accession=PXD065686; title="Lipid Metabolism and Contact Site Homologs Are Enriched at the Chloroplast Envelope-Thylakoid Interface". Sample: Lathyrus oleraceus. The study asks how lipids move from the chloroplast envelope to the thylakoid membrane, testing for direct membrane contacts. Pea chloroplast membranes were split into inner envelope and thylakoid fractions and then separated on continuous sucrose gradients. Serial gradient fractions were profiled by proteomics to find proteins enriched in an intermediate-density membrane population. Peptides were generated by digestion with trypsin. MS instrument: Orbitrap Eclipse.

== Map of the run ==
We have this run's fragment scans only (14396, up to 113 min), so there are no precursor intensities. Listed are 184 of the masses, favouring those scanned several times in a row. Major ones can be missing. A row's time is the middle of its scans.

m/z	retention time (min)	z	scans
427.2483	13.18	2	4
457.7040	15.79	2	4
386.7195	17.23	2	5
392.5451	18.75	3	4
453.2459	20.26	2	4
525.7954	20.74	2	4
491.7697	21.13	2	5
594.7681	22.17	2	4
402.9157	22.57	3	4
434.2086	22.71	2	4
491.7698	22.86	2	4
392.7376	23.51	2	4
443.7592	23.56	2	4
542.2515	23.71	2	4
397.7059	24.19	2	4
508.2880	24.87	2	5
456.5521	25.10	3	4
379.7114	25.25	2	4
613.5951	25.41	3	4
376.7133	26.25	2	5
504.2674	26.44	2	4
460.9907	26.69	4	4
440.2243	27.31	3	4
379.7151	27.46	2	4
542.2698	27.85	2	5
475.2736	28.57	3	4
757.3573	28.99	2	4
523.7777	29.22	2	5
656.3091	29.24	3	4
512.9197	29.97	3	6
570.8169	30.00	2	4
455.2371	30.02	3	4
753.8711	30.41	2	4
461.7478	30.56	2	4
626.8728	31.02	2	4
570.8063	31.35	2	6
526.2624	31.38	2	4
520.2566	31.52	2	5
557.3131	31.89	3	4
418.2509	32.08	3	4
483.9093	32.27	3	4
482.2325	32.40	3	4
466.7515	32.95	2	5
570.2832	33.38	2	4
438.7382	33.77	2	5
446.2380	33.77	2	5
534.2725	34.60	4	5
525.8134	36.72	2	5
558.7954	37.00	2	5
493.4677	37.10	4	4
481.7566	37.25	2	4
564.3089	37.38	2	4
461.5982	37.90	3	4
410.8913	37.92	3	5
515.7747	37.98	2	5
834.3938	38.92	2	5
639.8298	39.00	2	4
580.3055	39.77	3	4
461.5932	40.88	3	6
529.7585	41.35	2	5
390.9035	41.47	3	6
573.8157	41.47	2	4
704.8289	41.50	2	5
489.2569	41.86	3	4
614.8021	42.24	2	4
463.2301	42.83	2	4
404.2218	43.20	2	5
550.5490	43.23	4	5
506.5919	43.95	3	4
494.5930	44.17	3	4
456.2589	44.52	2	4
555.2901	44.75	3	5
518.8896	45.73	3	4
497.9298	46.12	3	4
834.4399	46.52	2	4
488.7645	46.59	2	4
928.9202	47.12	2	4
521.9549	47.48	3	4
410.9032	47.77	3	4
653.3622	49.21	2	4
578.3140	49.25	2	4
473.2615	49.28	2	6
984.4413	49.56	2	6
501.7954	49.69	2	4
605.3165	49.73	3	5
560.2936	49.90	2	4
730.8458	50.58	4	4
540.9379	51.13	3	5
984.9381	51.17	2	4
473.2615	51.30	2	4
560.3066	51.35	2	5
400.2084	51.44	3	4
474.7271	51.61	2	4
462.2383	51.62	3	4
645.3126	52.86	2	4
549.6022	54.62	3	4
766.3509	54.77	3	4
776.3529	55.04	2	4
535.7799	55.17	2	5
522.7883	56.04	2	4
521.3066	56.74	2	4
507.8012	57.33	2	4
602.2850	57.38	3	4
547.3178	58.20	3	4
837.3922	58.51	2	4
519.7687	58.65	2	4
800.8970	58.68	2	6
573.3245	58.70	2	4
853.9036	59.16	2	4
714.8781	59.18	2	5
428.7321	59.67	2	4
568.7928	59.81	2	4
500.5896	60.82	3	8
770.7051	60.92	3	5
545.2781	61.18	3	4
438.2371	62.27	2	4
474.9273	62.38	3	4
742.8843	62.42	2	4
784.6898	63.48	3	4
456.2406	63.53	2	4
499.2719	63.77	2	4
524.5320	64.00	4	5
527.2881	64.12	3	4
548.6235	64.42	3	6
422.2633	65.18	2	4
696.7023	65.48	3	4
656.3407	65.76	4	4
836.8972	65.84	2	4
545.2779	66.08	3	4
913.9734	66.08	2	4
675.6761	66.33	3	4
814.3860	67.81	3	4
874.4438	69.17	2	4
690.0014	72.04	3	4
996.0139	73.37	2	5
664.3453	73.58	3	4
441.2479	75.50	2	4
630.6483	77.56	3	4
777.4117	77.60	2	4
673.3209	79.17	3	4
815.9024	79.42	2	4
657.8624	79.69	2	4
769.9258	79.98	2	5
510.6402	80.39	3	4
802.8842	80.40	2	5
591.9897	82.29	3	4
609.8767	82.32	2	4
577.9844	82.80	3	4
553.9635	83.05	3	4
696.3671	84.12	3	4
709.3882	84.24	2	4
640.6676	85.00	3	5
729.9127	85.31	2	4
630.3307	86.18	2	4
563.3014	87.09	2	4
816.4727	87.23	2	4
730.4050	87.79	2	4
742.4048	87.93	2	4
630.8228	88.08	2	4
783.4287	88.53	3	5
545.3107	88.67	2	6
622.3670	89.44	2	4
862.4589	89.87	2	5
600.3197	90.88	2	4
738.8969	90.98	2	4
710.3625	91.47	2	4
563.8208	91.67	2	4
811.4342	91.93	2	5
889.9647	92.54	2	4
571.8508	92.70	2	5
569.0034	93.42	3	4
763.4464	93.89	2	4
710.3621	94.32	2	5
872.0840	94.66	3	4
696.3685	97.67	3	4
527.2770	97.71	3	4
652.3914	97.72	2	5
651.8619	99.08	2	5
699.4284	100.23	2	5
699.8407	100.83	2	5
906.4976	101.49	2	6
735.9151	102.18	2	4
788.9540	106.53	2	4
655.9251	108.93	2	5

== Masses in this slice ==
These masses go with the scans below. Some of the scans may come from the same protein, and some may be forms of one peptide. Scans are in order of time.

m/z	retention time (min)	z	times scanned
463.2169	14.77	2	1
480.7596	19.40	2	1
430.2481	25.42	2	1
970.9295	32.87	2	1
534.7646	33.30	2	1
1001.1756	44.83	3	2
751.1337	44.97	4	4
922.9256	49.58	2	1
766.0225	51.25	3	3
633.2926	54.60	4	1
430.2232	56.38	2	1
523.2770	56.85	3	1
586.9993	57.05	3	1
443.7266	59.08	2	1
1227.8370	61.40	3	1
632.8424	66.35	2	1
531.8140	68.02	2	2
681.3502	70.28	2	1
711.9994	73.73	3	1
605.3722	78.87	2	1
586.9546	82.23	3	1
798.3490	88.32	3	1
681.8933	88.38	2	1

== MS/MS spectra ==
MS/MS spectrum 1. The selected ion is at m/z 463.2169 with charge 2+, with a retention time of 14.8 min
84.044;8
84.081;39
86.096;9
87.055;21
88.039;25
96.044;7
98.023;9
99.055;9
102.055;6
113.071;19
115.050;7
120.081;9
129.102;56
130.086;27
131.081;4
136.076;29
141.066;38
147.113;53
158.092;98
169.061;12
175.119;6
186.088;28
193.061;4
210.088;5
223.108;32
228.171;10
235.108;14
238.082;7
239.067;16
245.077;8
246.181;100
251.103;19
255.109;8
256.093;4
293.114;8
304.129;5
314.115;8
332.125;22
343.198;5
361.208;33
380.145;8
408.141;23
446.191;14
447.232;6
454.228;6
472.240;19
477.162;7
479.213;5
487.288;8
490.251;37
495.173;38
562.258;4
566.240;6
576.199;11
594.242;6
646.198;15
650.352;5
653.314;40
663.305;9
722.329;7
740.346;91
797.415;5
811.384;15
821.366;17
Explained peaks:
m/z 147.113: y1 +K
m/z 246.181: y2 +V
m/z 361.208: y3 +D
m/z 490.251: y4 +E
m/z 653.314: y5 +Y
m/z 740.346: y6 +S
m/z 811.384: y7 +A
m/z 186.088: b2 +NA
m/z 129.102: y1-H2O
m/z 130.086: y1-NH3
m/z 228.171: y2-H2O
m/z 343.198: y3-H2O
m/z 472.240: y4-H2O
m/z 722.329: y6-H2O
m/z 169.061: b2-NH3
m/z 255.109: b3-H2O
m/z 256.093: b3-NH3
m/z 87.055: a1
m/z 158.092: a2
m/z 223.108: int SY-CO
m/z 245.077: int ED
m/z 251.103: int SY
m/z 293.114: int YE
m/z 380.145: int SYE
m/z 408.141: int YED
m/z 495.173: int SYED
m/z 84.044: imm. E-H2O
m/z 84.081: imm. K-NH3
m/z 88.039: imm. D
m/z 102.055: imm. E
m/z 136.076: imm. Y
Candidate sequences:
1. NASYEDVK, 99%
Protein: Glyceraldehyde-3-phosphate dehydrogenase (KIW84_010293, A0A9D5BDK3)

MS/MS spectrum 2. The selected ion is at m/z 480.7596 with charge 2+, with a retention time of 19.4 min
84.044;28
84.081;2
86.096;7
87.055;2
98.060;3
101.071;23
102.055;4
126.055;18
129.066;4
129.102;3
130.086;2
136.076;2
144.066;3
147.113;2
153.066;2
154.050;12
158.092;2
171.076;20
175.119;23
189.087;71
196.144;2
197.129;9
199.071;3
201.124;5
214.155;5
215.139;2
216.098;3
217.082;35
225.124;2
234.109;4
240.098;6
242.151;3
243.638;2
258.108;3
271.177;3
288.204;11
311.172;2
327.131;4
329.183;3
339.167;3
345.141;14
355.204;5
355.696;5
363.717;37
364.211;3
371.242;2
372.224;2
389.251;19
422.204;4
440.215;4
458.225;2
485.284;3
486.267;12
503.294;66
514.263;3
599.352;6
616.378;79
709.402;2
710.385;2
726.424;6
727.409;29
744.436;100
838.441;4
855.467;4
Explained peaks:
m/z 175.119: y1 +R
m/z 288.204: y2 +I
m/z 389.251: y3 +T
m/z 503.294: y4 +N
m/z 616.378: y5 +L
m/z 744.436: y6 +Q
m/z 217.082: b2 +SE
m/z 345.141: b3 +Q
m/z 458.225: b4 +L
m/z 158.092: y1-NH3
m/z 271.177: y2-NH3
m/z 371.242: y3-H2O
m/z 372.224: y3-NH3
m/z 485.284: y4-H2O
m/z 486.267: y4-NH3
m/z 243.638: y4-NH3++
m/z 599.352: y5-NH3
m/z 726.424: y6-H2O
m/z 727.409: y6-NH3
m/z 363.717: y6-H2O++
m/z 364.211: y6-NH3++
m/z 855.467: y7-H2O
m/z 199.071: b2-H2O
m/z 327.131: b3-H2O
m/z 440.215: b4-H2O
m/z 189.087: a2
m/z 197.129: int TI-H2O
m/z 214.155: int QL-CO
m/z 215.139: int TI
m/z 216.098: int NT
m/z 240.098: int EQ-H2O
m/z 242.151: int QL
m/z 258.108: int EQ
m/z 311.172: int LNT-H2O
m/z 329.183: int LNT
m/z 84.044: imm. E-H2O
m/z 86.096: imm. L/I
m/z 87.055: imm. N
m/z 101.071: imm. Q
m/z 102.055: imm. E
Candidate sequences:
1. SEQLNTIR, 99%
Protein: Protein TRIGALACTOSYLDIACYLGLYCEROL 3 (KIW84_033443, A0A9D4XVZ3)

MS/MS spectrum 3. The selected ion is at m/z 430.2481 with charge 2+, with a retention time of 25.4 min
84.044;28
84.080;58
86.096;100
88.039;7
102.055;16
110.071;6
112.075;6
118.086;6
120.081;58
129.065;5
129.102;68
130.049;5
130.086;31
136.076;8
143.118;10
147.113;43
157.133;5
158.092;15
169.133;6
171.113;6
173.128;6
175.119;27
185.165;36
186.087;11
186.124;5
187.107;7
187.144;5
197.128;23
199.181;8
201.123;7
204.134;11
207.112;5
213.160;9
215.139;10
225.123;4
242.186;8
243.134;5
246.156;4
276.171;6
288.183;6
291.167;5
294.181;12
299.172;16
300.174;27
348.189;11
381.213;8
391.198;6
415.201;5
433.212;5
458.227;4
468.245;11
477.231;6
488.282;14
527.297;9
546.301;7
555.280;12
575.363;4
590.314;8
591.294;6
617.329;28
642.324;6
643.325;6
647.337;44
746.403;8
Explained peaks:
m/z 147.113: y1 +K
m/z 204.134: y2 +G
m/z 291.167: y3 +S
m/z 348.189: y4 +G
m/z 477.231: y5 +E
m/z 590.314: y6 +L
m/z 647.337: y7 +G
m/z 746.403: y8 +V
m/z 213.160: b2 +LV
m/z 129.102: y1-H2O
m/z 130.086: y1-NH3
m/z 186.124: y2-H2O
m/z 187.107: y2-NH3
m/z 185.165: a2
m/z 242.186: a3
m/z 84.044: imm. E-H2O
m/z 84.080: imm. K-NH3
m/z 86.096: imm. L/I
m/z 102.055: imm. E
Candidate sequences:
1. LVGLEGSGK, 99%
Protein: Fungal lipase-like domain-containing protein (KIW84_046151, A0A9D4XMC4)
Looks chimeric with: FKDVDESSSFK/3 at m/z 430.21, with b2 276.171, y2 294.181, y3 381.213, b3 391.198, y4 468.245, y5 555.280

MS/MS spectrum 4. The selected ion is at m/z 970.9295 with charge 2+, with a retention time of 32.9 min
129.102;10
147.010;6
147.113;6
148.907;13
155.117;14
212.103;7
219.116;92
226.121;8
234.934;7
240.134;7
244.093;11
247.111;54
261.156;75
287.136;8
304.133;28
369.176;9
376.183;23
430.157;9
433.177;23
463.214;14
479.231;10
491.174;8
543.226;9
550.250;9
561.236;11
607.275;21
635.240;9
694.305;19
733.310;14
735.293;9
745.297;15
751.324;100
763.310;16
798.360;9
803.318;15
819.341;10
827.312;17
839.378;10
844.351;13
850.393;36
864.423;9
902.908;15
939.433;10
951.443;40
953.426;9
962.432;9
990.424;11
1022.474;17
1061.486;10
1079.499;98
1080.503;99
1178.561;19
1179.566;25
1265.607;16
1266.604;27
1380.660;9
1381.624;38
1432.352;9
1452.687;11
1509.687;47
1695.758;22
Explained peaks: none made
Candidate sequences: no confident match

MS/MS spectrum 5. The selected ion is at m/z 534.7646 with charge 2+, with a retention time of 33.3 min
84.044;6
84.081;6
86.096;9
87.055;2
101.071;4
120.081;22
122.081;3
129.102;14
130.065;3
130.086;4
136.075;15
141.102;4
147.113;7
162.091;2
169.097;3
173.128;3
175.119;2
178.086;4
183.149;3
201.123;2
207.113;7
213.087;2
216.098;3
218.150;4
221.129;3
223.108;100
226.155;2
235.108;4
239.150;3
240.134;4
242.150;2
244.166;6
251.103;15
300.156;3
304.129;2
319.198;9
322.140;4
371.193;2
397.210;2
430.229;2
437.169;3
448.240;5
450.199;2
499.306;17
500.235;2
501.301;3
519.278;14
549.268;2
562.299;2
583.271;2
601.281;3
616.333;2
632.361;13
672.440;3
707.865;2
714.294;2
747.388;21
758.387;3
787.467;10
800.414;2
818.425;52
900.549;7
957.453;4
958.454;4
Explained peaks:
m/z 147.113: y1 +K
m/z 218.150: y2 +A
m/z 319.198: y3 +T
m/z 448.240: y4 +E
m/z 519.278: y5 +A
m/z 632.361: y6 +I
m/z 747.388: y7 +D
m/z 818.425: y8 +A
m/z 251.103: b2 +SY
m/z 322.140: b3 +A
m/z 437.169: b4 +D
m/z 129.102: y1-H2O
m/z 130.086: y1-NH3
m/z 201.123: y2-NH3
m/z 430.229: y4-H2O
m/z 800.414: y8-H2O
m/z 304.129: b3-H2O
m/z 223.108: a2
m/z 300.156: int ADI
m/z 371.193: int ADIA
m/z 84.044: imm. E-H2O
m/z 84.081: imm. K-NH3
m/z 86.096: imm. L/I
m/z 136.075: imm. Y
Candidate sequences:
1. SYADIAETAK, 99%
Protein: Methyltransferase (KIW84_050386, A0A9D4WL31)
Looks chimeric with: FSSQVATSIQKPDEDEKPK/4 at m/z 534.27, with b2 235.108, y2 244.166, b4 450.199, y4 501.301, b5 549.268, y5 616.333, y8 957.453

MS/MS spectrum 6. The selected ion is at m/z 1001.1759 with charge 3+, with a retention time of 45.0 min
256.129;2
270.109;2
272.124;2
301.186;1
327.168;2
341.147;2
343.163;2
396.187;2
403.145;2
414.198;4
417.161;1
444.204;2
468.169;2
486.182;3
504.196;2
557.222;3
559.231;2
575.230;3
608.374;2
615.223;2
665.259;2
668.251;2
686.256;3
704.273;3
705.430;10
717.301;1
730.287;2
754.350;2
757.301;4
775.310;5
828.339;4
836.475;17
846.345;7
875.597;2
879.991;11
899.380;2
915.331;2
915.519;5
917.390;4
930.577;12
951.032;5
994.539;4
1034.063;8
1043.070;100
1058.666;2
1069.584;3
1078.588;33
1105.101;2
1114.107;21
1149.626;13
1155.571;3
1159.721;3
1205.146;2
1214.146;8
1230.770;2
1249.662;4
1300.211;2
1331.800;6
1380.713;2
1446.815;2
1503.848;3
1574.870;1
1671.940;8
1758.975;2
Explained peaks:
m/z 301.186: y3 +GPK
m/z 608.374: y6 +PPI
m/z 705.430: y7 +P
m/z 930.577: y9 +PK
m/z 1058.666: y10 +K
m/z 1159.721: y11 +T
m/z 1230.770: y12 +A
m/z 1331.800: y13 +T
m/z 1446.815: y14 +D
m/z 1503.848: y15 +G
m/z 1574.870: y16 +A
m/z 1671.940: y17 +P
m/z 836.475: y17++
m/z 1758.975: y18 +S
m/z 879.991: y18++
m/z 915.519: y19++ +A
m/z 951.032: y20++ +A
m/z 994.539: y21++ +S
m/z 1043.070: y22++ +P
m/z 1078.588: y23++ +A
m/z 1114.107: y24++ +A
m/z 1149.626: y25++ +A
m/z 1214.146: y26++ +E
m/z 1249.662: y27++ +A
m/z 403.145: b4
m/z 504.196: b5 +T
m/z 575.230: b6 +A
m/z 704.273: b7 +E
m/z 775.310: b8 +A
m/z 846.345: b9 +A
m/z 917.390: b10 +A
m/z 1034.063: y22-H2O++
m/z 1069.584: y23-H2O++
m/z 1105.101: y24-H2O++
m/z 1205.146: y26-H2O++
m/z 270.109: b3-H2O
m/z 486.182: b5-H2O
m/z 557.222: b6-H2O
m/z 686.256: b7-H2O
m/z 757.301: b8-H2O
m/z 828.339: b9-H2O
m/z 899.380: b10-H2O
m/z 256.129: int APS
m/z 272.124: int AEA
m/z 327.168: int AAPS
m/z 341.147: int PAGD
m/z 343.163: int AEAA
m/z 414.198: int PSAAS
m/z 417.161: int EDTA
Candidate sequences:
1. ASEDTAEAAAPSAASPAGDTATKPKPPPIGPK, 99%
Protein: Uncharacterized protein (KIW84_061780, A0A9D4W584)

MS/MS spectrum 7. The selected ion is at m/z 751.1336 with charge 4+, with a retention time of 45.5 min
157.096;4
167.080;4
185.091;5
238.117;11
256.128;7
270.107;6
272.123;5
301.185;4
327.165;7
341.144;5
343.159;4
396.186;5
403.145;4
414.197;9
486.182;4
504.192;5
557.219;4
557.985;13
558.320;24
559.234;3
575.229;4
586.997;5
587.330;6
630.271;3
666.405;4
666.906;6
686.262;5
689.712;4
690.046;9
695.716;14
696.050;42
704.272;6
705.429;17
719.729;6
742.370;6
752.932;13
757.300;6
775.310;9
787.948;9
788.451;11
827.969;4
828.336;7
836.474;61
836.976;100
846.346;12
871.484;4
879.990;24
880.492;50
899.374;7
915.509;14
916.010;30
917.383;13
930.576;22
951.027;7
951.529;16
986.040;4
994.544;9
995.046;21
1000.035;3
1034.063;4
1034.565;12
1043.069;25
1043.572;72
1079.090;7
Same neutral mass as scan 6, in a different charge state. Shared peaks include that scan's y7, y9, y17++, y18++, y19++, y20++, y21++ and y22++.
Explained peaks:
m/z 301.185: y3 +GPK
m/z 705.429: y7
m/z 930.576: y9 +PK
m/z 666.405: y13++
m/z 787.948: y16++ +AGD
m/z 836.474: y17++ +P
m/z 557.985: y17+++
m/z 879.990: y18++ +S
m/z 586.997: y18+++
m/z 915.509: y19++ +A
m/z 951.027: y20++ +A
m/z 994.544: y21++ +S
m/z 1043.069: y22++ +P
m/z 695.716: y22+++
m/z 403.145: b4
m/z 504.192: b5 +T
m/z 575.229: b6 +A
m/z 704.272: b7 +E
m/z 775.310: b8 +A
m/z 846.346: b9 +A
m/z 917.383: b10 +A
m/z 871.484: y18-NH3++
m/z 1034.063: y22-H2O++
m/z 1034.565: y22-NH3++
m/z 270.107: b3-H2O
m/z 486.182: b5-H2O
m/z 557.219: b6-H2O
m/z 686.262: b7-H2O
m/z 757.300: b8-H2O
m/z 828.336: b9-H2O
m/z 899.374: b10-H2O
m/z 157.096: int PS-CO
m/z 167.080: int PS-H2O
m/z 185.091: int PS
m/z 238.117: int APS-H2O
m/z 256.128: int APS
m/z 272.123: int AEA
m/z 327.165: int AAPS
m/z 341.144: int PAGD
m/z 343.159: int AEAA
m/z 414.197: int PSAAS
m/z 558.320: y17+++ M+1
m/z 587.330: y18+++ M+1
m/z 666.906: y13++ M+1
m/z 788.451: y16++ M+1
m/z 836.976: y17++ M+1
m/z 880.492: y18++ M+1
m/z 916.010: y19++ M+1
Candidate sequences:
1. ASEDTAEAAAPSAASPAGDTATKPKPPPIGPK, 99%
Protein: Uncharacterized protein (KIW84_061780, A0A9D4W584)

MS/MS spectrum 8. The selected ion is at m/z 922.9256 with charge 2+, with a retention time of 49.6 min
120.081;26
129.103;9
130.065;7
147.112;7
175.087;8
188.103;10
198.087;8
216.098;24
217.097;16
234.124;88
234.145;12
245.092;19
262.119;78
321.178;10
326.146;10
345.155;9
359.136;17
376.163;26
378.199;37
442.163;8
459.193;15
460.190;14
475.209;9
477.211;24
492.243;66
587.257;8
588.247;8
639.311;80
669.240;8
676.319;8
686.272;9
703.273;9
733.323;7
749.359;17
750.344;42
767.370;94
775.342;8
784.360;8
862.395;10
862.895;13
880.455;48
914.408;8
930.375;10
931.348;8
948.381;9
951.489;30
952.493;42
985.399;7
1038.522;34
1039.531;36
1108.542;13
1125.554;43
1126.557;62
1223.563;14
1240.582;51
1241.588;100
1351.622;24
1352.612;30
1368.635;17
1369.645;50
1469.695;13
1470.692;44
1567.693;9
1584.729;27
Explained peaks:
m/z 147.112: y1 +K
m/z 234.145: y2 +S
m/z 321.178: y3 +S
m/z 378.199: y4 +G
m/z 492.243: y5 +N
m/z 639.311: y6 +F
m/z 767.370: y7 +Q
m/z 880.455: y8 +I
m/z 951.489: y9 +A
m/z 1038.522: y10 +S
m/z 1125.554: y11 +S
m/z 1240.582: y12 +D
m/z 1368.635: y13 +Q
m/z 1469.695: y14 +T
m/z 262.119: b2 +NF
m/z 376.163: b3 +N
m/z 477.211: b4 +T
m/z 129.103: y1-H2O
m/z 749.359: y7-H2O
m/z 750.344: y7-NH3
m/z 1223.563: y12-NH3
m/z 1351.622: y13-NH3
m/z 245.092: b2-NH3
m/z 359.136: b3-NH3
m/z 587.257: b5-H2O
m/z 588.247: b5-NH3
m/z 703.273: b6-NH3
m/z 234.124: a2
m/z 914.408: precursor-NH3++
m/z 188.103: int NT-CO
m/z 198.087: int NT-H2O
m/z 216.098: int NT
m/z 120.081: imm. F
m/z 1039.531: y10 M+1
Candidate sequences:
1. NFNTQDSSAIQFNGSSK, 99%
Protein: Protein TRIGALACTOSYLDIACYLGLYCEROL 3 (KIW84_033443, A0A9D4XVZ3)

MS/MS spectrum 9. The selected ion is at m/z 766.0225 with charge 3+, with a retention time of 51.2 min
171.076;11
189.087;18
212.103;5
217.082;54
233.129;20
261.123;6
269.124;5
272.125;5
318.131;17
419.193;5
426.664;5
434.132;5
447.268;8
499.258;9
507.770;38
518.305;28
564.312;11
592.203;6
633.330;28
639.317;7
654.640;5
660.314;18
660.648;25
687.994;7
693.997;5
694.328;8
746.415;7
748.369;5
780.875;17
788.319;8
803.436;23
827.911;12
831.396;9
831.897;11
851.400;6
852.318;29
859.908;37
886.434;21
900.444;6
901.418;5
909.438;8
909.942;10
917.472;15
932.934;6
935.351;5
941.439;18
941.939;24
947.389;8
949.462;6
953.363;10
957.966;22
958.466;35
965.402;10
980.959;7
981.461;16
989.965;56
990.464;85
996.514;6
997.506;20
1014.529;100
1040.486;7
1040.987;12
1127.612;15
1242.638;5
Explained peaks:
m/z 447.268: y4
m/z 518.305: y5 +A
m/z 633.330: y6 +D
m/z 746.415: y7 +L
m/z 803.436: y8 +G
m/z 917.472: y9 +N
m/z 1014.529: y10 +P
m/z 507.770: y10++
m/z 1127.612: y11 +L
m/z 564.312: y11++
m/z 1242.638: y12 +D
m/z 780.875: y16++
m/z 831.396: y17++ +T
m/z 859.908: y18++ +G
m/z 941.439: y19++ +Y
m/z 989.965: y20++ +P
m/z 660.314: y20+++
m/z 1040.486: y21++ +T
m/z 693.997: y21+++
m/z 217.082: b2 +TD
m/z 318.131: b3 +T
m/z 900.444: y9-NH3
m/z 996.514: y10-H2O
m/z 997.506: y10-NH3
m/z 499.258: y10-NH3++
m/z 827.911: y18-CH4SO++
m/z 851.400: y18-NH3++
m/z 909.438: y19-CH4SO++
m/z 932.934: y19-NH3++
m/z 957.966: y20-CH4SO++
m/z 980.959: y20-H2O++
m/z 981.461: y20-NH3++
m/z 189.087: a2
m/z 212.103: int PN
m/z 233.129: int PY-CO
m/z 261.123: int PY
m/z 269.124: int PNG
m/z 419.193: int TPYG
m/z 660.648: y20+++ M+1
m/z 694.328: y21+++ M+1
m/z 831.897: y17++ M+1
m/z 909.942: y19-CH4SO++ M+1
m/z 941.939: y19++ M+1
m/z 958.466: y20-CH4SO++ M+1
m/z 990.464: y20++ M+1
m/z 1040.987: y21++ M+1
Candidate sequences:
1. TDTPYGTGGGM[Oxidation]DLPNGLDASGRK, 99%
Protein: Photosystem II 10 kDa polypeptide, chloroplastic (KIW84_010153, A0A9D5BDU1)

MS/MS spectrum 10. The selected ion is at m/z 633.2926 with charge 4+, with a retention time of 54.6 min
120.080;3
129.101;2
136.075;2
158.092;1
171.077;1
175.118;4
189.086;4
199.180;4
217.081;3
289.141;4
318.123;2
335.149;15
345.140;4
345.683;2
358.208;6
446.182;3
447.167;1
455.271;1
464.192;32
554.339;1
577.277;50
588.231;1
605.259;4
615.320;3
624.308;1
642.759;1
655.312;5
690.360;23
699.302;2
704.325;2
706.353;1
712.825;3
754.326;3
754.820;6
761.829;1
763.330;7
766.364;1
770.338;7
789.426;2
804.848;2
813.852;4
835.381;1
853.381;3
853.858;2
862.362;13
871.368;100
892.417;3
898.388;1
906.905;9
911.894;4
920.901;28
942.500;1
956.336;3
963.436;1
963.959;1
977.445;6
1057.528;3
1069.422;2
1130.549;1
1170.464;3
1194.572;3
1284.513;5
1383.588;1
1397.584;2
Relative to scan 2, this peptide measures about 1569.64 Da heavier. Shared peaks include that scan's b2, b3 and y1.
Explained peaks:
m/z 175.118: y1 +R
m/z 335.149: y2 +C[Carbamidomethyl]
m/z 464.192: y3 +E
m/z 577.277: y4 +I
m/z 289.141: y4++
m/z 690.360: y5 +L
m/z 345.683: y5++
m/z 789.426: y6 +V
m/z 217.081: b2 +SE
m/z 345.140: b3 +Q
m/z 942.500: b8
m/z 1057.528: b9 +D
m/z 655.312: b11++ +HD
m/z 712.825: b12++ +D
m/z 770.338: b13++ +D
m/z 813.852: b14++ +S
m/z 871.368: b15++ +D
m/z 920.901: b16++ +V
m/z 977.445: b17++ +L
m/z 158.092: y1-NH3
m/z 318.123: y2-NH3
m/z 446.182: y3-H2O
m/z 447.167: y3-NH3
m/z 761.829: b13-NH3++
m/z 804.848: b14-H2O++
m/z 862.362: b15-H2O++
m/z 911.894: b16-H2O++
m/z 189.086: a2
Candidate sequences:
1. SEQLNTIRDHDDDSDVLIEC[Carbamidomethyl]R, 99%
Protein: Protein TRIGALACTOSYLDIACYLGLYCEROL 3 (KIW84_033443, A0A9D4XVZ3)

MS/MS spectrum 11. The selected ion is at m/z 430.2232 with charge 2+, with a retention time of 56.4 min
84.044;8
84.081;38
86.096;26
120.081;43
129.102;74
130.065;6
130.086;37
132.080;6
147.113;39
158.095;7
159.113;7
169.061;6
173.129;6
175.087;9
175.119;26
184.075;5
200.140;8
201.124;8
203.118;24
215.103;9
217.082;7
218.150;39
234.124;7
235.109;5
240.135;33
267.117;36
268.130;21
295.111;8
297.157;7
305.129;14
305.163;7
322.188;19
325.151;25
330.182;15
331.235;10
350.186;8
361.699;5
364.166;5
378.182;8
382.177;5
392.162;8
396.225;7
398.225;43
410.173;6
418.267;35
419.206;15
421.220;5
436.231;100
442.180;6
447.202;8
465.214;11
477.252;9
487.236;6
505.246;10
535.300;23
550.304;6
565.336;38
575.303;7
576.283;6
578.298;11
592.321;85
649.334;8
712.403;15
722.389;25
Explained peaks:
m/z 147.113: y1 +K
m/z 218.150: y2 +A
m/z 331.235: y3 +L
m/z 418.267: y4 +S
m/z 565.336: y5 +F
m/z 712.403: y6 +F
m/z 295.111: b2 +M[Oxidation]F
m/z 442.180: b3 +F
m/z 129.102: y1-H2O
m/z 130.086: y1-NH3
m/z 200.140: y2-H2O
m/z 201.124: y2-NH3
m/z 378.182: b3-CH4SO
m/z 465.214: b4-CH4SO
m/z 578.298: b5-CH4SO
m/z 649.334: b6-CH4SO
m/z 267.117: a2
m/z 398.225: precursor-CH4SO++
m/z 421.220: precursor-H2O++
m/z 364.166: int FFS-H2O
m/z 382.177: int FFS
m/z 84.081: imm. K-NH3
m/z 86.096: imm. L/I
m/z 120.081: imm. F
Candidate sequences:
1. M[Oxidation]FFSLAK, 99%
Protein: Transmembrane protein (KIW84_052098, A0A9D4WQU3)

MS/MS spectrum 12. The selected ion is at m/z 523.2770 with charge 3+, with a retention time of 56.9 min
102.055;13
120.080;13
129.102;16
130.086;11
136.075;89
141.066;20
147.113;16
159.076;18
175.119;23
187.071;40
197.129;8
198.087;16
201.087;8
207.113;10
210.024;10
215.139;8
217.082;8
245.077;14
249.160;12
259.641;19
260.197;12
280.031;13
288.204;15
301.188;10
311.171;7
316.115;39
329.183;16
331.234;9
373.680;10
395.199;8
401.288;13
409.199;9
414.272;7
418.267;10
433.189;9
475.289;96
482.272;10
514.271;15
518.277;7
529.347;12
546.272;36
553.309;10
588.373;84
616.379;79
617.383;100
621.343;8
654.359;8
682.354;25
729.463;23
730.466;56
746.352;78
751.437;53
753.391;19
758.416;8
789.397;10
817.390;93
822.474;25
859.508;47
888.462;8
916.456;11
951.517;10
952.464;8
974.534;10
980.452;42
Explained peaks:
m/z 147.113: y1 +K
m/z 260.197: y2 +I
m/z 331.234: y3 +A
m/z 418.267: y4 +S
m/z 475.289: y5 +G
m/z 588.373: y6 +L
m/z 751.437: y7 +Y
m/z 822.474: y8 +A
m/z 951.517: y9 +E
m/z 433.189: b3 +M[Oxidation]RE
m/z 546.272: b4 +I
m/z 746.352: b6 +AE
m/z 373.680: b6++
m/z 817.390: b7 +A
m/z 409.199: b7++
m/z 980.452: b8 +Y
m/z 129.102: y1-H2O
m/z 130.086: y1-NH3
m/z 482.272: b4-CH4SO
m/z 553.309: b5-CH4SO
m/z 682.354: b6-CH4SO
m/z 753.391: b7-CH4SO
m/z 916.456: b8-CH4SO
m/z 518.277: a4
m/z 789.397: a7
m/z 952.464: a8
m/z 141.066: int SA-H2O
m/z 159.076: int SA
m/z 201.087: int AE
m/z 329.183: int LGSA
m/z 102.055: imm. E
m/z 136.075: imm. Y
Candidate sequences:
1. M[Oxidation]REIAEAYLGSAIK, 99%
Protein: Mediator of RNA polymerase II transcription subunit 37c (KIW84_031828, A0A9D4XTA7)
Looks chimeric with: ADEISQIIR/2 at m/z 522.79, with y1 175.119, b2 187.071, y2 288.204, b3 316.115, y3 401.288, y4 529.347, y5 616.379, y6 729.463

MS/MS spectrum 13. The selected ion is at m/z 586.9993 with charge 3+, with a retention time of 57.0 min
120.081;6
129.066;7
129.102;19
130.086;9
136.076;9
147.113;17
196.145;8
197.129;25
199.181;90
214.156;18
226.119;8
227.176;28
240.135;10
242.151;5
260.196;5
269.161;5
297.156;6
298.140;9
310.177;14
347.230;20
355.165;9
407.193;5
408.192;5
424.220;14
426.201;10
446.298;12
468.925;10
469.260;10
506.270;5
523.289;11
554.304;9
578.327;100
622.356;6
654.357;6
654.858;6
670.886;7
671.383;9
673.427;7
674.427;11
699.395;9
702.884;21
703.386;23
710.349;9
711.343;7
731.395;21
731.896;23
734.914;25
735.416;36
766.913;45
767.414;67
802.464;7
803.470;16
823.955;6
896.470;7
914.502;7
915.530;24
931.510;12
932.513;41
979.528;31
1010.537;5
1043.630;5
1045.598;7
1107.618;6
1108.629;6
Explained peaks:
m/z 147.113: y1 +K
m/z 310.177: y2 +Y
m/z 424.220: y3 +N
m/z 523.289: y4 +V
m/z 622.356: y5 +V
m/z 979.528: y8 +PM[Oxidation]I
m/z 1107.618: y9 +K
m/z 654.357: y11++ +AE
m/z 702.884: y12++ +P
m/z 731.395: y13++ +G
m/z 766.913: y14++ +A
m/z 227.176: b2 +II
m/z 129.102: y1-H2O
m/z 130.086: y1-NH3
m/z 407.193: y3-NH3
m/z 915.530: y8-CH4SO
m/z 1043.630: y9-CH4SO
m/z 670.886: y12-CH4SO++
m/z 699.395: y13-CH4SO++
m/z 734.914: y14-CH4SO++
m/z 199.181: a2
m/z 226.119: int AGP
m/z 242.151: int IAG
m/z 297.156: int AGPA
m/z 298.140: int PAE
m/z 355.165: int GPAE
m/z 136.076: imm. Y
m/z 654.858: y11++ M+1
m/z 671.383: y12-CH4SO++ M+1
m/z 703.386: y12++ M+1
m/z 731.896: y13++ M+1
m/z 735.416: y14-CH4SO++ M+1
m/z 767.414: y14++ M+1
m/z 1108.629: y9 M+1
Candidate sequences:
1. IIAGPAEKPM[Oxidation]IVVNYK, 99%
Protein: Mediator of RNA polymerase II transcription subunit 37c (KIW84_031828, A0A9D4XTA7)

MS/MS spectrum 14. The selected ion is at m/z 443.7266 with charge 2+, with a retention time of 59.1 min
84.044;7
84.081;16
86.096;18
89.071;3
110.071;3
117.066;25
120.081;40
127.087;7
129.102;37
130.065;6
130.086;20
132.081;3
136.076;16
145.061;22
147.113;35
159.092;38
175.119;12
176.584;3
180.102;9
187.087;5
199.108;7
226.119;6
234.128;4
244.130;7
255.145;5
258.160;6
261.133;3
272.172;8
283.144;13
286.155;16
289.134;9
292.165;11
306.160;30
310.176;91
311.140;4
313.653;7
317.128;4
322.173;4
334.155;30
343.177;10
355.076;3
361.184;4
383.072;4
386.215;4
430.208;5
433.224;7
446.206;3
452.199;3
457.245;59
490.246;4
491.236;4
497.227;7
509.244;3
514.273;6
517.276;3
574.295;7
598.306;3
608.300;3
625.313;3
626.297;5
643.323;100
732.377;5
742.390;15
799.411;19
Explained peaks:
m/z 147.113: y1 +K
m/z 310.176: y2 +Y
m/z 457.245: y3 +F
m/z 643.323: y4 +W
m/z 742.390: y5 +V
m/z 799.411: y6 +G
m/z 145.061: b2 +SG
m/z 244.130: b3 +V
m/z 430.208: b4 +W
m/z 129.102: y1-H2O
m/z 130.086: y1-NH3
m/z 292.165: y2-H2O
m/z 625.313: y4-H2O
m/z 626.297: y4-NH3
m/z 313.653: y4-NH3++
m/z 226.119: b3-H2O
m/z 117.066: a2
m/z 258.160: int VW-CO
m/z 283.144: int FY-CO
m/z 286.155: int VW
m/z 306.160: int WF-CO
m/z 311.140: int FY
m/z 334.155: int WF
m/z 343.177: int GVW
m/z 433.224: int VWF
m/z 490.246: int GVWF
m/z 84.081: imm. K-NH3
m/z 120.081: imm. F
m/z 136.076: imm. Y
m/z 159.092: imm. W
Candidate sequences:
1. SGVWFYK, 99%
Protein: GYF domain-containing protein (KIW84_076767, A0A9D4VXE0)

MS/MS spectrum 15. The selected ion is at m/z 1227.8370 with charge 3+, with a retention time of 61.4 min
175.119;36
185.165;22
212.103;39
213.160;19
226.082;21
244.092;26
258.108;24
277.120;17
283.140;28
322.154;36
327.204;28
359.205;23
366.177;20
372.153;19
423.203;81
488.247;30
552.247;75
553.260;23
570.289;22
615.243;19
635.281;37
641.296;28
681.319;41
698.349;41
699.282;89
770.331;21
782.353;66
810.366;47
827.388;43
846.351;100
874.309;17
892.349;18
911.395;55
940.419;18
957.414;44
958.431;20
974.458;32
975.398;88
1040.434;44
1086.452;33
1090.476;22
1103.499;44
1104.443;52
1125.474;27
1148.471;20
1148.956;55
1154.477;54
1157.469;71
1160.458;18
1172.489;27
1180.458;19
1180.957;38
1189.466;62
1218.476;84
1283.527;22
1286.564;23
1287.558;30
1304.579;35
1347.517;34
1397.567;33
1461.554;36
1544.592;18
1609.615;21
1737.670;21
Explained peaks:
m/z 175.119: y1 +R
m/z 699.282: y5
m/z 846.351: y6 +F
m/z 975.398: y7 +E
m/z 1104.443: y8 +E
m/z 1218.476: y9 +N
m/z 1347.517: y10 +E
m/z 1461.554: y11 +N
m/z 1189.466: y19++
m/z 213.160: b2 +VL
m/z 327.204: b3 +N
m/z 570.289: b5 +EN
m/z 698.349: b6 +Q
m/z 827.388: b7 +E
m/z 974.458: b8 +F
m/z 1103.499: b9 +E
m/z 1304.579: b11 +SN
m/z 1544.592: y12-CH4SO
m/z 1157.469: y19-CH4SO++
m/z 1180.458: y19-H2O++
m/z 1180.957: y19-NH3++
m/z 553.260: b5-NH3
m/z 681.319: b6-NH3
m/z 810.366: b7-NH3
m/z 1286.564: b11-H2O
m/z 1287.558: b11-NH3
m/z 185.165: a2
m/z 212.103: int NP
m/z 226.082: int NE-H2O
m/z 244.092: int NE
m/z 258.108: int QE
m/z 277.120: int EF
m/z 283.140: int PNA
m/z 372.153: int ENQ
Candidate sequences:
1. VLNENQEFESNPNATEQEM[Oxidation]NENEEFM[Dioxidation]ETMR, 50%
2. VLNENQEFESNPNATEQEM[Oxidation]NENEEFMETM[Dioxidation]R, 35%
3. something else, 15%
Protein: GYF domain-containing protein (KIW84_076767, A0A9D4VXE0)

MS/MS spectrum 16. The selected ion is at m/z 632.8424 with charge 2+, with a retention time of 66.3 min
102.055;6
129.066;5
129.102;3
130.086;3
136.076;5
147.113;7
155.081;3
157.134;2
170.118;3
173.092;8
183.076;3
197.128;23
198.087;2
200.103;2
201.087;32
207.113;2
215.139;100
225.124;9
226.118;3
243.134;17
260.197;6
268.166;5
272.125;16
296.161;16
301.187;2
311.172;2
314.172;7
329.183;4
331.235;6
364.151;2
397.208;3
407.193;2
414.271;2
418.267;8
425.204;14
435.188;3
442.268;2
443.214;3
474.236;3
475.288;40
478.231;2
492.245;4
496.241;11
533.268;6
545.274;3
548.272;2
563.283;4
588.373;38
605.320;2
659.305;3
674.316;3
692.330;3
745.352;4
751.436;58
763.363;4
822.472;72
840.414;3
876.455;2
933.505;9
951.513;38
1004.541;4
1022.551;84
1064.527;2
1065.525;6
Compared with scan 12, this peptide measures about 303.14 Da lighter. Recurring here: scan 12's y2, y3, y4, y5, y6, y7, y8 and y9. Moved by the same mass: scan 12's b4 to 243.134 (b2 here), b6 to 443.214 (b4 here).
Explained peaks:
m/z 147.113: y1 +K
m/z 260.197: y2 +I
m/z 331.235: y3 +A
m/z 418.267: y4 +S
m/z 475.288: y5 +G
m/z 588.373: y6 +L
m/z 751.436: y7 +Y
m/z 822.472: y8 +A
m/z 951.513: y9 +E
m/z 1022.551: y10 +A
m/z 243.134: b2 +EI
m/z 314.172: b3 +A
m/z 443.214: b4 +E
m/z 129.102: y1-H2O
m/z 130.086: y1-NH3
m/z 933.505: y9-H2O
m/z 1004.541: y10-H2O
m/z 225.124: b2-H2O
m/z 296.161: b3-H2O
m/z 425.204: b4-H2O
m/z 496.241: b5-H2O
m/z 659.305: b6-H2O
m/z 102.055: a1
m/z 215.139: a2
m/z 173.092: int AE-CO
m/z 183.076: int AE-H2O
m/z 201.087: int AE
m/z 272.125: int AEA
m/z 329.183: int LGSA
m/z 364.151: int EAY
m/z 435.188: int AEAY
m/z 136.076: imm. Y
Candidate sequences:
1. EIAEAYLGSAIK, 99%
Protein: Mediator of RNA polymerase II transcription subunit 37c (KIW84_031828, A0A9D4XTA7)

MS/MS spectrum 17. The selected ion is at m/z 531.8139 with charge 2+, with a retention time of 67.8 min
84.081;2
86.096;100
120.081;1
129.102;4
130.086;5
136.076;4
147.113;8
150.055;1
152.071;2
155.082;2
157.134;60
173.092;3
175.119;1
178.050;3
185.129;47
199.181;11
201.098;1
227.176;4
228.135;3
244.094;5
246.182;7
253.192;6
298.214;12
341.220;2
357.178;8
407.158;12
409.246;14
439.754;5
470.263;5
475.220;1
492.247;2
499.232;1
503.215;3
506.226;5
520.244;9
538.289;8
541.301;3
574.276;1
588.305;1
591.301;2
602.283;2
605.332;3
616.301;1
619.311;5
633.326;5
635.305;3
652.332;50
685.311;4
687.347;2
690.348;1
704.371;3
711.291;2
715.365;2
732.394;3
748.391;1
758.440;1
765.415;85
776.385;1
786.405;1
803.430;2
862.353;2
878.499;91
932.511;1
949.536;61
Explained peaks:
m/z 147.113: y1 +K
m/z 246.182: y2 +V
m/z 409.246: y3 +Y
m/z 538.289: y4 +E
m/z 652.332: y5 +N
m/z 765.415: y6 +L
m/z 878.499: y7 +I
m/z 439.754: y7++
m/z 949.536: y8 +A
m/z 185.129: b2 +IA
m/z 298.214: b3 +I
m/z 129.102: y1-H2O
m/z 130.086: y1-NH3
m/z 635.305: y5-NH3
m/z 748.391: y6-NH3
m/z 932.511: y8-NH3
m/z 157.134: a2
m/z 199.181: int IL-CO
m/z 227.176: int IL
m/z 228.135: int LN
m/z 244.094: int NE
m/z 341.220: int ILN
m/z 357.178: int LNE
m/z 407.158: int NEY
m/z 470.263: int ILNE
m/z 506.226: int NEYV
m/z 520.244: int LNEY
m/z 84.081: imm. K-NH3
m/z 86.096: imm. L/I
m/z 136.076: imm. Y
Candidate sequences:
1. IAILNEYVK, 99%
Protein: Protein MITOFERRINLIKE 1 (KIW84_012746, A0A9D5BIA6)

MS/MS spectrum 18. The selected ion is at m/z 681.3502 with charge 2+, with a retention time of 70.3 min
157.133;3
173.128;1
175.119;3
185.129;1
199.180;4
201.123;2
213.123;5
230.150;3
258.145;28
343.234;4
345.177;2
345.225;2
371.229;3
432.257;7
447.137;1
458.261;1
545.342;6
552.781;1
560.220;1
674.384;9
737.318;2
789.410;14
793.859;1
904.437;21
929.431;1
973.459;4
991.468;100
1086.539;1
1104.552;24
Explained peaks:
m/z 175.119: y1 +R
m/z 345.225: y3 +GL
m/z 432.257: y4 +S
m/z 545.342: y5 +I
m/z 674.384: y6 +E
m/z 789.410: y7 +D
m/z 904.437: y8 +D
m/z 991.468: y9 +S
m/z 1104.552: y10 +I
m/z 552.781: y10++
m/z 258.145: b3 +SGL
m/z 371.229: b4 +I
m/z 458.261: b5 +S
m/z 973.459: y9-H2O
m/z 1086.539: y10-H2O
m/z 230.150: a3
m/z 343.234: a4
m/z 173.128: int IS-CO
m/z 201.123: int IS
m/z 447.137: int SDDE
Candidate sequences:
1. SGLISDDEISGLR, 99%
Protein: Protein TRIGALACTOSYLDIACYLGLYCEROL 3 (KIW84_033443, A0A9D4XVZ3)

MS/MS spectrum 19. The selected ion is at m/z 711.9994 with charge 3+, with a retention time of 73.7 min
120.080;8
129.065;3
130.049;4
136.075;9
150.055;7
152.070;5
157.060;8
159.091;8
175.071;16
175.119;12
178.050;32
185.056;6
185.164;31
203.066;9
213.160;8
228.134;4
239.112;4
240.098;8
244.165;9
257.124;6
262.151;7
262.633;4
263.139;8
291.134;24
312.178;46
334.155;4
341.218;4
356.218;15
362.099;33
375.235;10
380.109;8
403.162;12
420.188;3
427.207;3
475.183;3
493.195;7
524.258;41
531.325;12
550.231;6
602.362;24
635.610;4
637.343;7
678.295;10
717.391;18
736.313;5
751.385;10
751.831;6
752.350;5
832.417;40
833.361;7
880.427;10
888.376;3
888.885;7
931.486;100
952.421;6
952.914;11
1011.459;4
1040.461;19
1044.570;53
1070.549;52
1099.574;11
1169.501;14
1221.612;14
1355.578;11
Explained peaks:
m/z 175.119: y1 +R
m/z 312.178: y2 +H
m/z 427.207: y3 +D
m/z 524.258: y4 +P
m/z 262.633: y4++
m/z 637.343: y5 +L
m/z 751.385: y6 +N
m/z 880.427: y7 +E
m/z 1040.461: y8 +C[Carbamidomethyl]
m/z 1169.501: y9 +E
m/z 1355.578: y10 +W
m/z 678.295: y10++
m/z 751.831: y11++ +F
m/z 833.361: y12++ +Y
m/z 213.160: b2 +IV
m/z 341.218: b3 +Q
m/z 888.376: y13-H2O++
m/z 888.885: y13-NH3++
m/z 952.421: y14-H2O++
m/z 952.914: y14-NH3++
m/z 185.164: a2
m/z 420.188: int QQY
m/z 120.080: imm. F
m/z 136.075: imm. Y
m/z 159.091: imm. W
Candidate sequences:
1. IVQQYFWEC[Carbamidomethyl]ENLPDHR, 99%
Protein: GYF domain-containing protein (KIW84_076767, A0A9D4VXE0)

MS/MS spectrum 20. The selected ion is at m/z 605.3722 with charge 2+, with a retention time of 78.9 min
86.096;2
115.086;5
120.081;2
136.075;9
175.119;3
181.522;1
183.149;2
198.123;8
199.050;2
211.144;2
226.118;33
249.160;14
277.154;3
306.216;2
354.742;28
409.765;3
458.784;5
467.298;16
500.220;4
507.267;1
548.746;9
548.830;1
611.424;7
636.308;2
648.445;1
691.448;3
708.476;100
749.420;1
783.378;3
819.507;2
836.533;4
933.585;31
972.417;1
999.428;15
Explained peaks:
m/z 175.119: y1 +R
m/z 611.424: y5
m/z 306.216: y5++
m/z 708.476: y6 +P
m/z 354.742: y6++
m/z 836.533: y7 +Q
m/z 933.585: y8 +P
m/z 467.298: y8++
m/z 548.830: y9++ +Y
m/z 277.154: b2 +LY
m/z 691.448: y6-NH3
m/z 819.507: y7-NH3
m/z 458.784: y8-NH3++
m/z 249.160: a2
m/z 183.149: int PL-CO
m/z 198.123: int PQ-CO
m/z 211.144: int PL
m/z 226.118: int PQ
m/z 86.096: imm. L/I
m/z 136.075: imm. Y
Candidate sequences:
1. LYPQPPLLIR, 99%
Protein: Cytochrome P450 97B1, chloroplastic (CYP97B1, Q43078)

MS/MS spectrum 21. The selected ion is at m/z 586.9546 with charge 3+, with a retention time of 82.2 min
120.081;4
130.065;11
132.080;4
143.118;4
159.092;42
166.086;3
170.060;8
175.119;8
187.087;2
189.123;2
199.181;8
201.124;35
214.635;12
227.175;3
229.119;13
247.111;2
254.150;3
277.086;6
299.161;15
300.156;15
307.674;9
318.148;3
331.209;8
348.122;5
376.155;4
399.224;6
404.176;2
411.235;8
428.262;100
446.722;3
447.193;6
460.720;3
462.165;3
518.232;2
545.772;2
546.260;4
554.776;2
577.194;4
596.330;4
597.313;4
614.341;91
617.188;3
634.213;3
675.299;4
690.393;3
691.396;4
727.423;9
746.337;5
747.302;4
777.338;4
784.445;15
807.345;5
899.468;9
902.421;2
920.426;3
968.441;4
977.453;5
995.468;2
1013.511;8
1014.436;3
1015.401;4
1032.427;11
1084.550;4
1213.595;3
Explained peaks:
m/z 175.119: y1 +R
m/z 331.209: y3 +GV
m/z 428.262: y4 +P
m/z 214.635: y4++
m/z 614.341: y5 +W
m/z 307.674: y5++
m/z 727.423: y6 +I
m/z 784.445: y7 +G
m/z 899.468: y8 +D
m/z 1013.511: y9 +N
m/z 1084.550: y10 +A
m/z 1213.595: y11 +E
m/z 229.119: b2 +DL
m/z 300.156: b3 +A
m/z 399.224: b4 +V
m/z 546.260: b5 +M[Oxidation]
m/z 675.299: b6 +E
m/z 746.337: b7 +A
m/z 1032.427: b10 +NDG
m/z 411.235: y4-NH3
m/z 597.313: y5-NH3
m/z 299.161: y5-NH3++
m/z 1015.401: b10-NH3
m/z 201.124: a2
m/z 247.111: int VM[Oxidation]
m/z 254.150: int PGV
m/z 277.086: int M[Oxidation]E
m/z 318.148: int AVM[Oxidation]
m/z 348.122: int M[Oxidation]EA
m/z 376.155: int VM[Oxidation]E
m/z 447.193: int AVM[Oxidation]E
m/z 462.165: int M[Oxidation]EAN
m/z 159.092: imm. W
Candidate sequences:
1. DLAVM[Oxidation]EANDGIWPGVR, 99%
Protein: GYF domain-containing protein (KIW84_076767, A0A9D4VXE0)

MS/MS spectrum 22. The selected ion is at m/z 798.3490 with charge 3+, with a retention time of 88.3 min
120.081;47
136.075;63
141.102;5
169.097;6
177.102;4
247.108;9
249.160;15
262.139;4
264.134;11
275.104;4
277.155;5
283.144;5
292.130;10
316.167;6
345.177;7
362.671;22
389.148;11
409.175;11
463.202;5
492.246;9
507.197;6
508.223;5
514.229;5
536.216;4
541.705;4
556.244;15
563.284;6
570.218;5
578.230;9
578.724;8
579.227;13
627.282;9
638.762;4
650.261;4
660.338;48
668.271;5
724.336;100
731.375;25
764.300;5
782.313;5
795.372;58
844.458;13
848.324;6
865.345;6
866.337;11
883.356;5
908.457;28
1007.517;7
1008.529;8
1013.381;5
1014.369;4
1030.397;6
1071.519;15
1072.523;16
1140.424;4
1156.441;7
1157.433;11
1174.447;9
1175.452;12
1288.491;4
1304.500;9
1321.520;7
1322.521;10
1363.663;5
Explained peaks: none made
Candidate sequences: unidentified
Some peaks fit a peptide that may have been co-isolated: QYNFDNTM[Oxidation]SGFYIAPAFM[Oxidation]DK/3 at m/z 798.01, with y2 262.139, b2 292.130, y3 409.175, y4 556.244, y5 627.282, b5 668.271, y6 724.336, b6 782.313, y7 795.372, b7 883.356, y8 908.457, b8 1030.397, y9 1071.519, b10 1174.447, b11 1321.520

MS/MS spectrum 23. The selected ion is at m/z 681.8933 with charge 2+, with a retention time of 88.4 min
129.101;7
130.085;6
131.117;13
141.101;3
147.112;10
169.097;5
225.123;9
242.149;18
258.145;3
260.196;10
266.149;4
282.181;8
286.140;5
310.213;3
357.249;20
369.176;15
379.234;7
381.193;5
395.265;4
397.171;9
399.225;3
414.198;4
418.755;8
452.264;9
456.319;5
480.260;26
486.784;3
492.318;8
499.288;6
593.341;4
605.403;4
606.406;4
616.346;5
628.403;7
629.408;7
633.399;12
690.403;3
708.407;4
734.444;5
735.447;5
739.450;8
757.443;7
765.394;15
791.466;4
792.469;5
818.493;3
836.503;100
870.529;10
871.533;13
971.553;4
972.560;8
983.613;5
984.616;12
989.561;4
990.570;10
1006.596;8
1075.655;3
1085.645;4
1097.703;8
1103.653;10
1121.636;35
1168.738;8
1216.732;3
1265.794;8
Explained peaks:
m/z 147.112: y1 +K
m/z 260.196: y2 +L
m/z 357.249: y3 +P
m/z 456.319: y4 +V
m/z 739.450: y6 +PW
m/z 836.503: y7 +P
m/z 418.755: y7++
m/z 1121.636: y10 +N[Deamidated]GI
m/z 242.149: b2 +LQ
m/z 414.198: b4 +N[Deamidated]G
m/z 129.101: y1-H2O
m/z 130.085: y1-NH3
m/z 225.123: b2-NH3
m/z 397.171: b4-NH3
m/z 286.140: int N[Deamidated]GI
m/z 310.213: int VPL
m/z 381.193: int PPW
m/z 480.260: int PPWV
m/z 593.341: int PWVPL
Candidate sequences:
1. LQN[Deamidated]GIPPWVPLK, 99%
Protein: GYF domain-containing protein (KIW84_076767, A0A9D4VXE0)

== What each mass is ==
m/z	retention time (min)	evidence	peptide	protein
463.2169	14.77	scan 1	NASYEDVK	Glyceraldehyde-3-phosphate dehydrogenase (A0A9D5BDK3)
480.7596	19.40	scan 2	SEQLNTIR	Protein TRIGALACTOSYLDIACYLGLYCEROL 3 (A0A9D4XVZ3)
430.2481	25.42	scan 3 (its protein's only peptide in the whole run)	LVGLEGSGK	Fungal lipase-like domain-containing protein (A0A9D4XMC4) (rests on one peptide)
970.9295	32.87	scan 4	not assigned	-
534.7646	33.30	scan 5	SYADIAETAK	Methyltransferase (A0A9D4WL31)
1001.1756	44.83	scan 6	ASEDTAEAAAPSAASPAGDTATKPKPPPIGPK	Uncharacterized protein (A0A9D4W584)
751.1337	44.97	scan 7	ASEDTAEAAAPSAASPAGDTATKPKPPPIGPK	Uncharacterized protein (A0A9D4W584)
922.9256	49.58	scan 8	NFNTQDSSAIQFNGSSK	Protein TRIGALACTOSYLDIACYLGLYCEROL 3 (A0A9D4XVZ3)
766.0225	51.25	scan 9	TDTPYGTGGGM[Oxidation]DLPNGLDASGRK	Photosystem II 10 kDa polypeptide, chloroplastic (A0A9D5BDU1)
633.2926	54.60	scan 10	SEQLNTIRDHDDDSDVLIEC[Carbamidomethyl]R	Protein TRIGALACTOSYLDIACYLGLYCEROL 3 (A0A9D4XVZ3)
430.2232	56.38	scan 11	M[Oxidation]FFSLAK	Transmembrane protein (A0A9D4WQU3)
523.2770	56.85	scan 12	M[Oxidation]REIAEAYLGSAIK	Mediator of RNA polymerase II transcription subunit 37c (A0A9D4XTA7)
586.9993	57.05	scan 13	IIAGPAEKPM[Oxidation]IVVNYK	Mediator of RNA polymerase II transcription subunit 37c (A0A9D4XTA7)
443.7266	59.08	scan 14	SGVWFYK	GYF domain-containing protein (A0A9D4VXE0)
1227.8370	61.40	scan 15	VLNENQEFESNPNATEQEM[Oxidation]NENEEFM[Dioxidation]ETMR (site uncertain)	GYF domain-containing protein (A0A9D4VXE0)
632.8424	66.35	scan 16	EIAEAYLGSAIK	Mediator of RNA polymerase II transcription subunit 37c (A0A9D4XTA7)
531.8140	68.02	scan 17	IAILNEYVK	Protein MITOFERRINLIKE 1 (A0A9D5BIA6)
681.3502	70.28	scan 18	SGLISDDEISGLR	Protein TRIGALACTOSYLDIACYLGLYCEROL 3 (A0A9D4XVZ3)
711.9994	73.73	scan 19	IVQQYFWEC[Carbamidomethyl]ENLPDHR	GYF domain-containing protein (A0A9D4VXE0)
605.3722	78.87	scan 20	LYPQPPLLIR	CYP97B1
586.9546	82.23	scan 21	DLAVM[Oxidation]EANDGIWPGVR	GYF domain-containing protein (A0A9D4VXE0)
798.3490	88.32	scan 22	not assigned	-
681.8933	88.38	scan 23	LQN[Deamidated]GIPPWVPLK	GYF domain-containing protein (A0A9D4VXE0)

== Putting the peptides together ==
- Scans 2, 8, 10 and 18: 4 peptides of Protein TRIGALACTOSYLDIACYLGLYCEROL 3 (KIW84_033443, A0A9D4XVZ3). These scans cover residues 53-90 and 151-163 of its 347 residues.
- Scans 12, 13 and 16: 3 peptides of Mediator of RNA polymerase II transcription subunit 37c (KIW84_031828, A0A9D4XTA7). These scans cover residues 97-112 and 131-144 of its 649 residues.
- Scans 14, 15, 19, 21 and 23: 5 peptides of GYF domain-containing protein (KIW84_076767, A0A9D4VXE0). These scans cover residues 105-120, 128-157, 270-276, 345-356 and 377-392 of its 544 residues.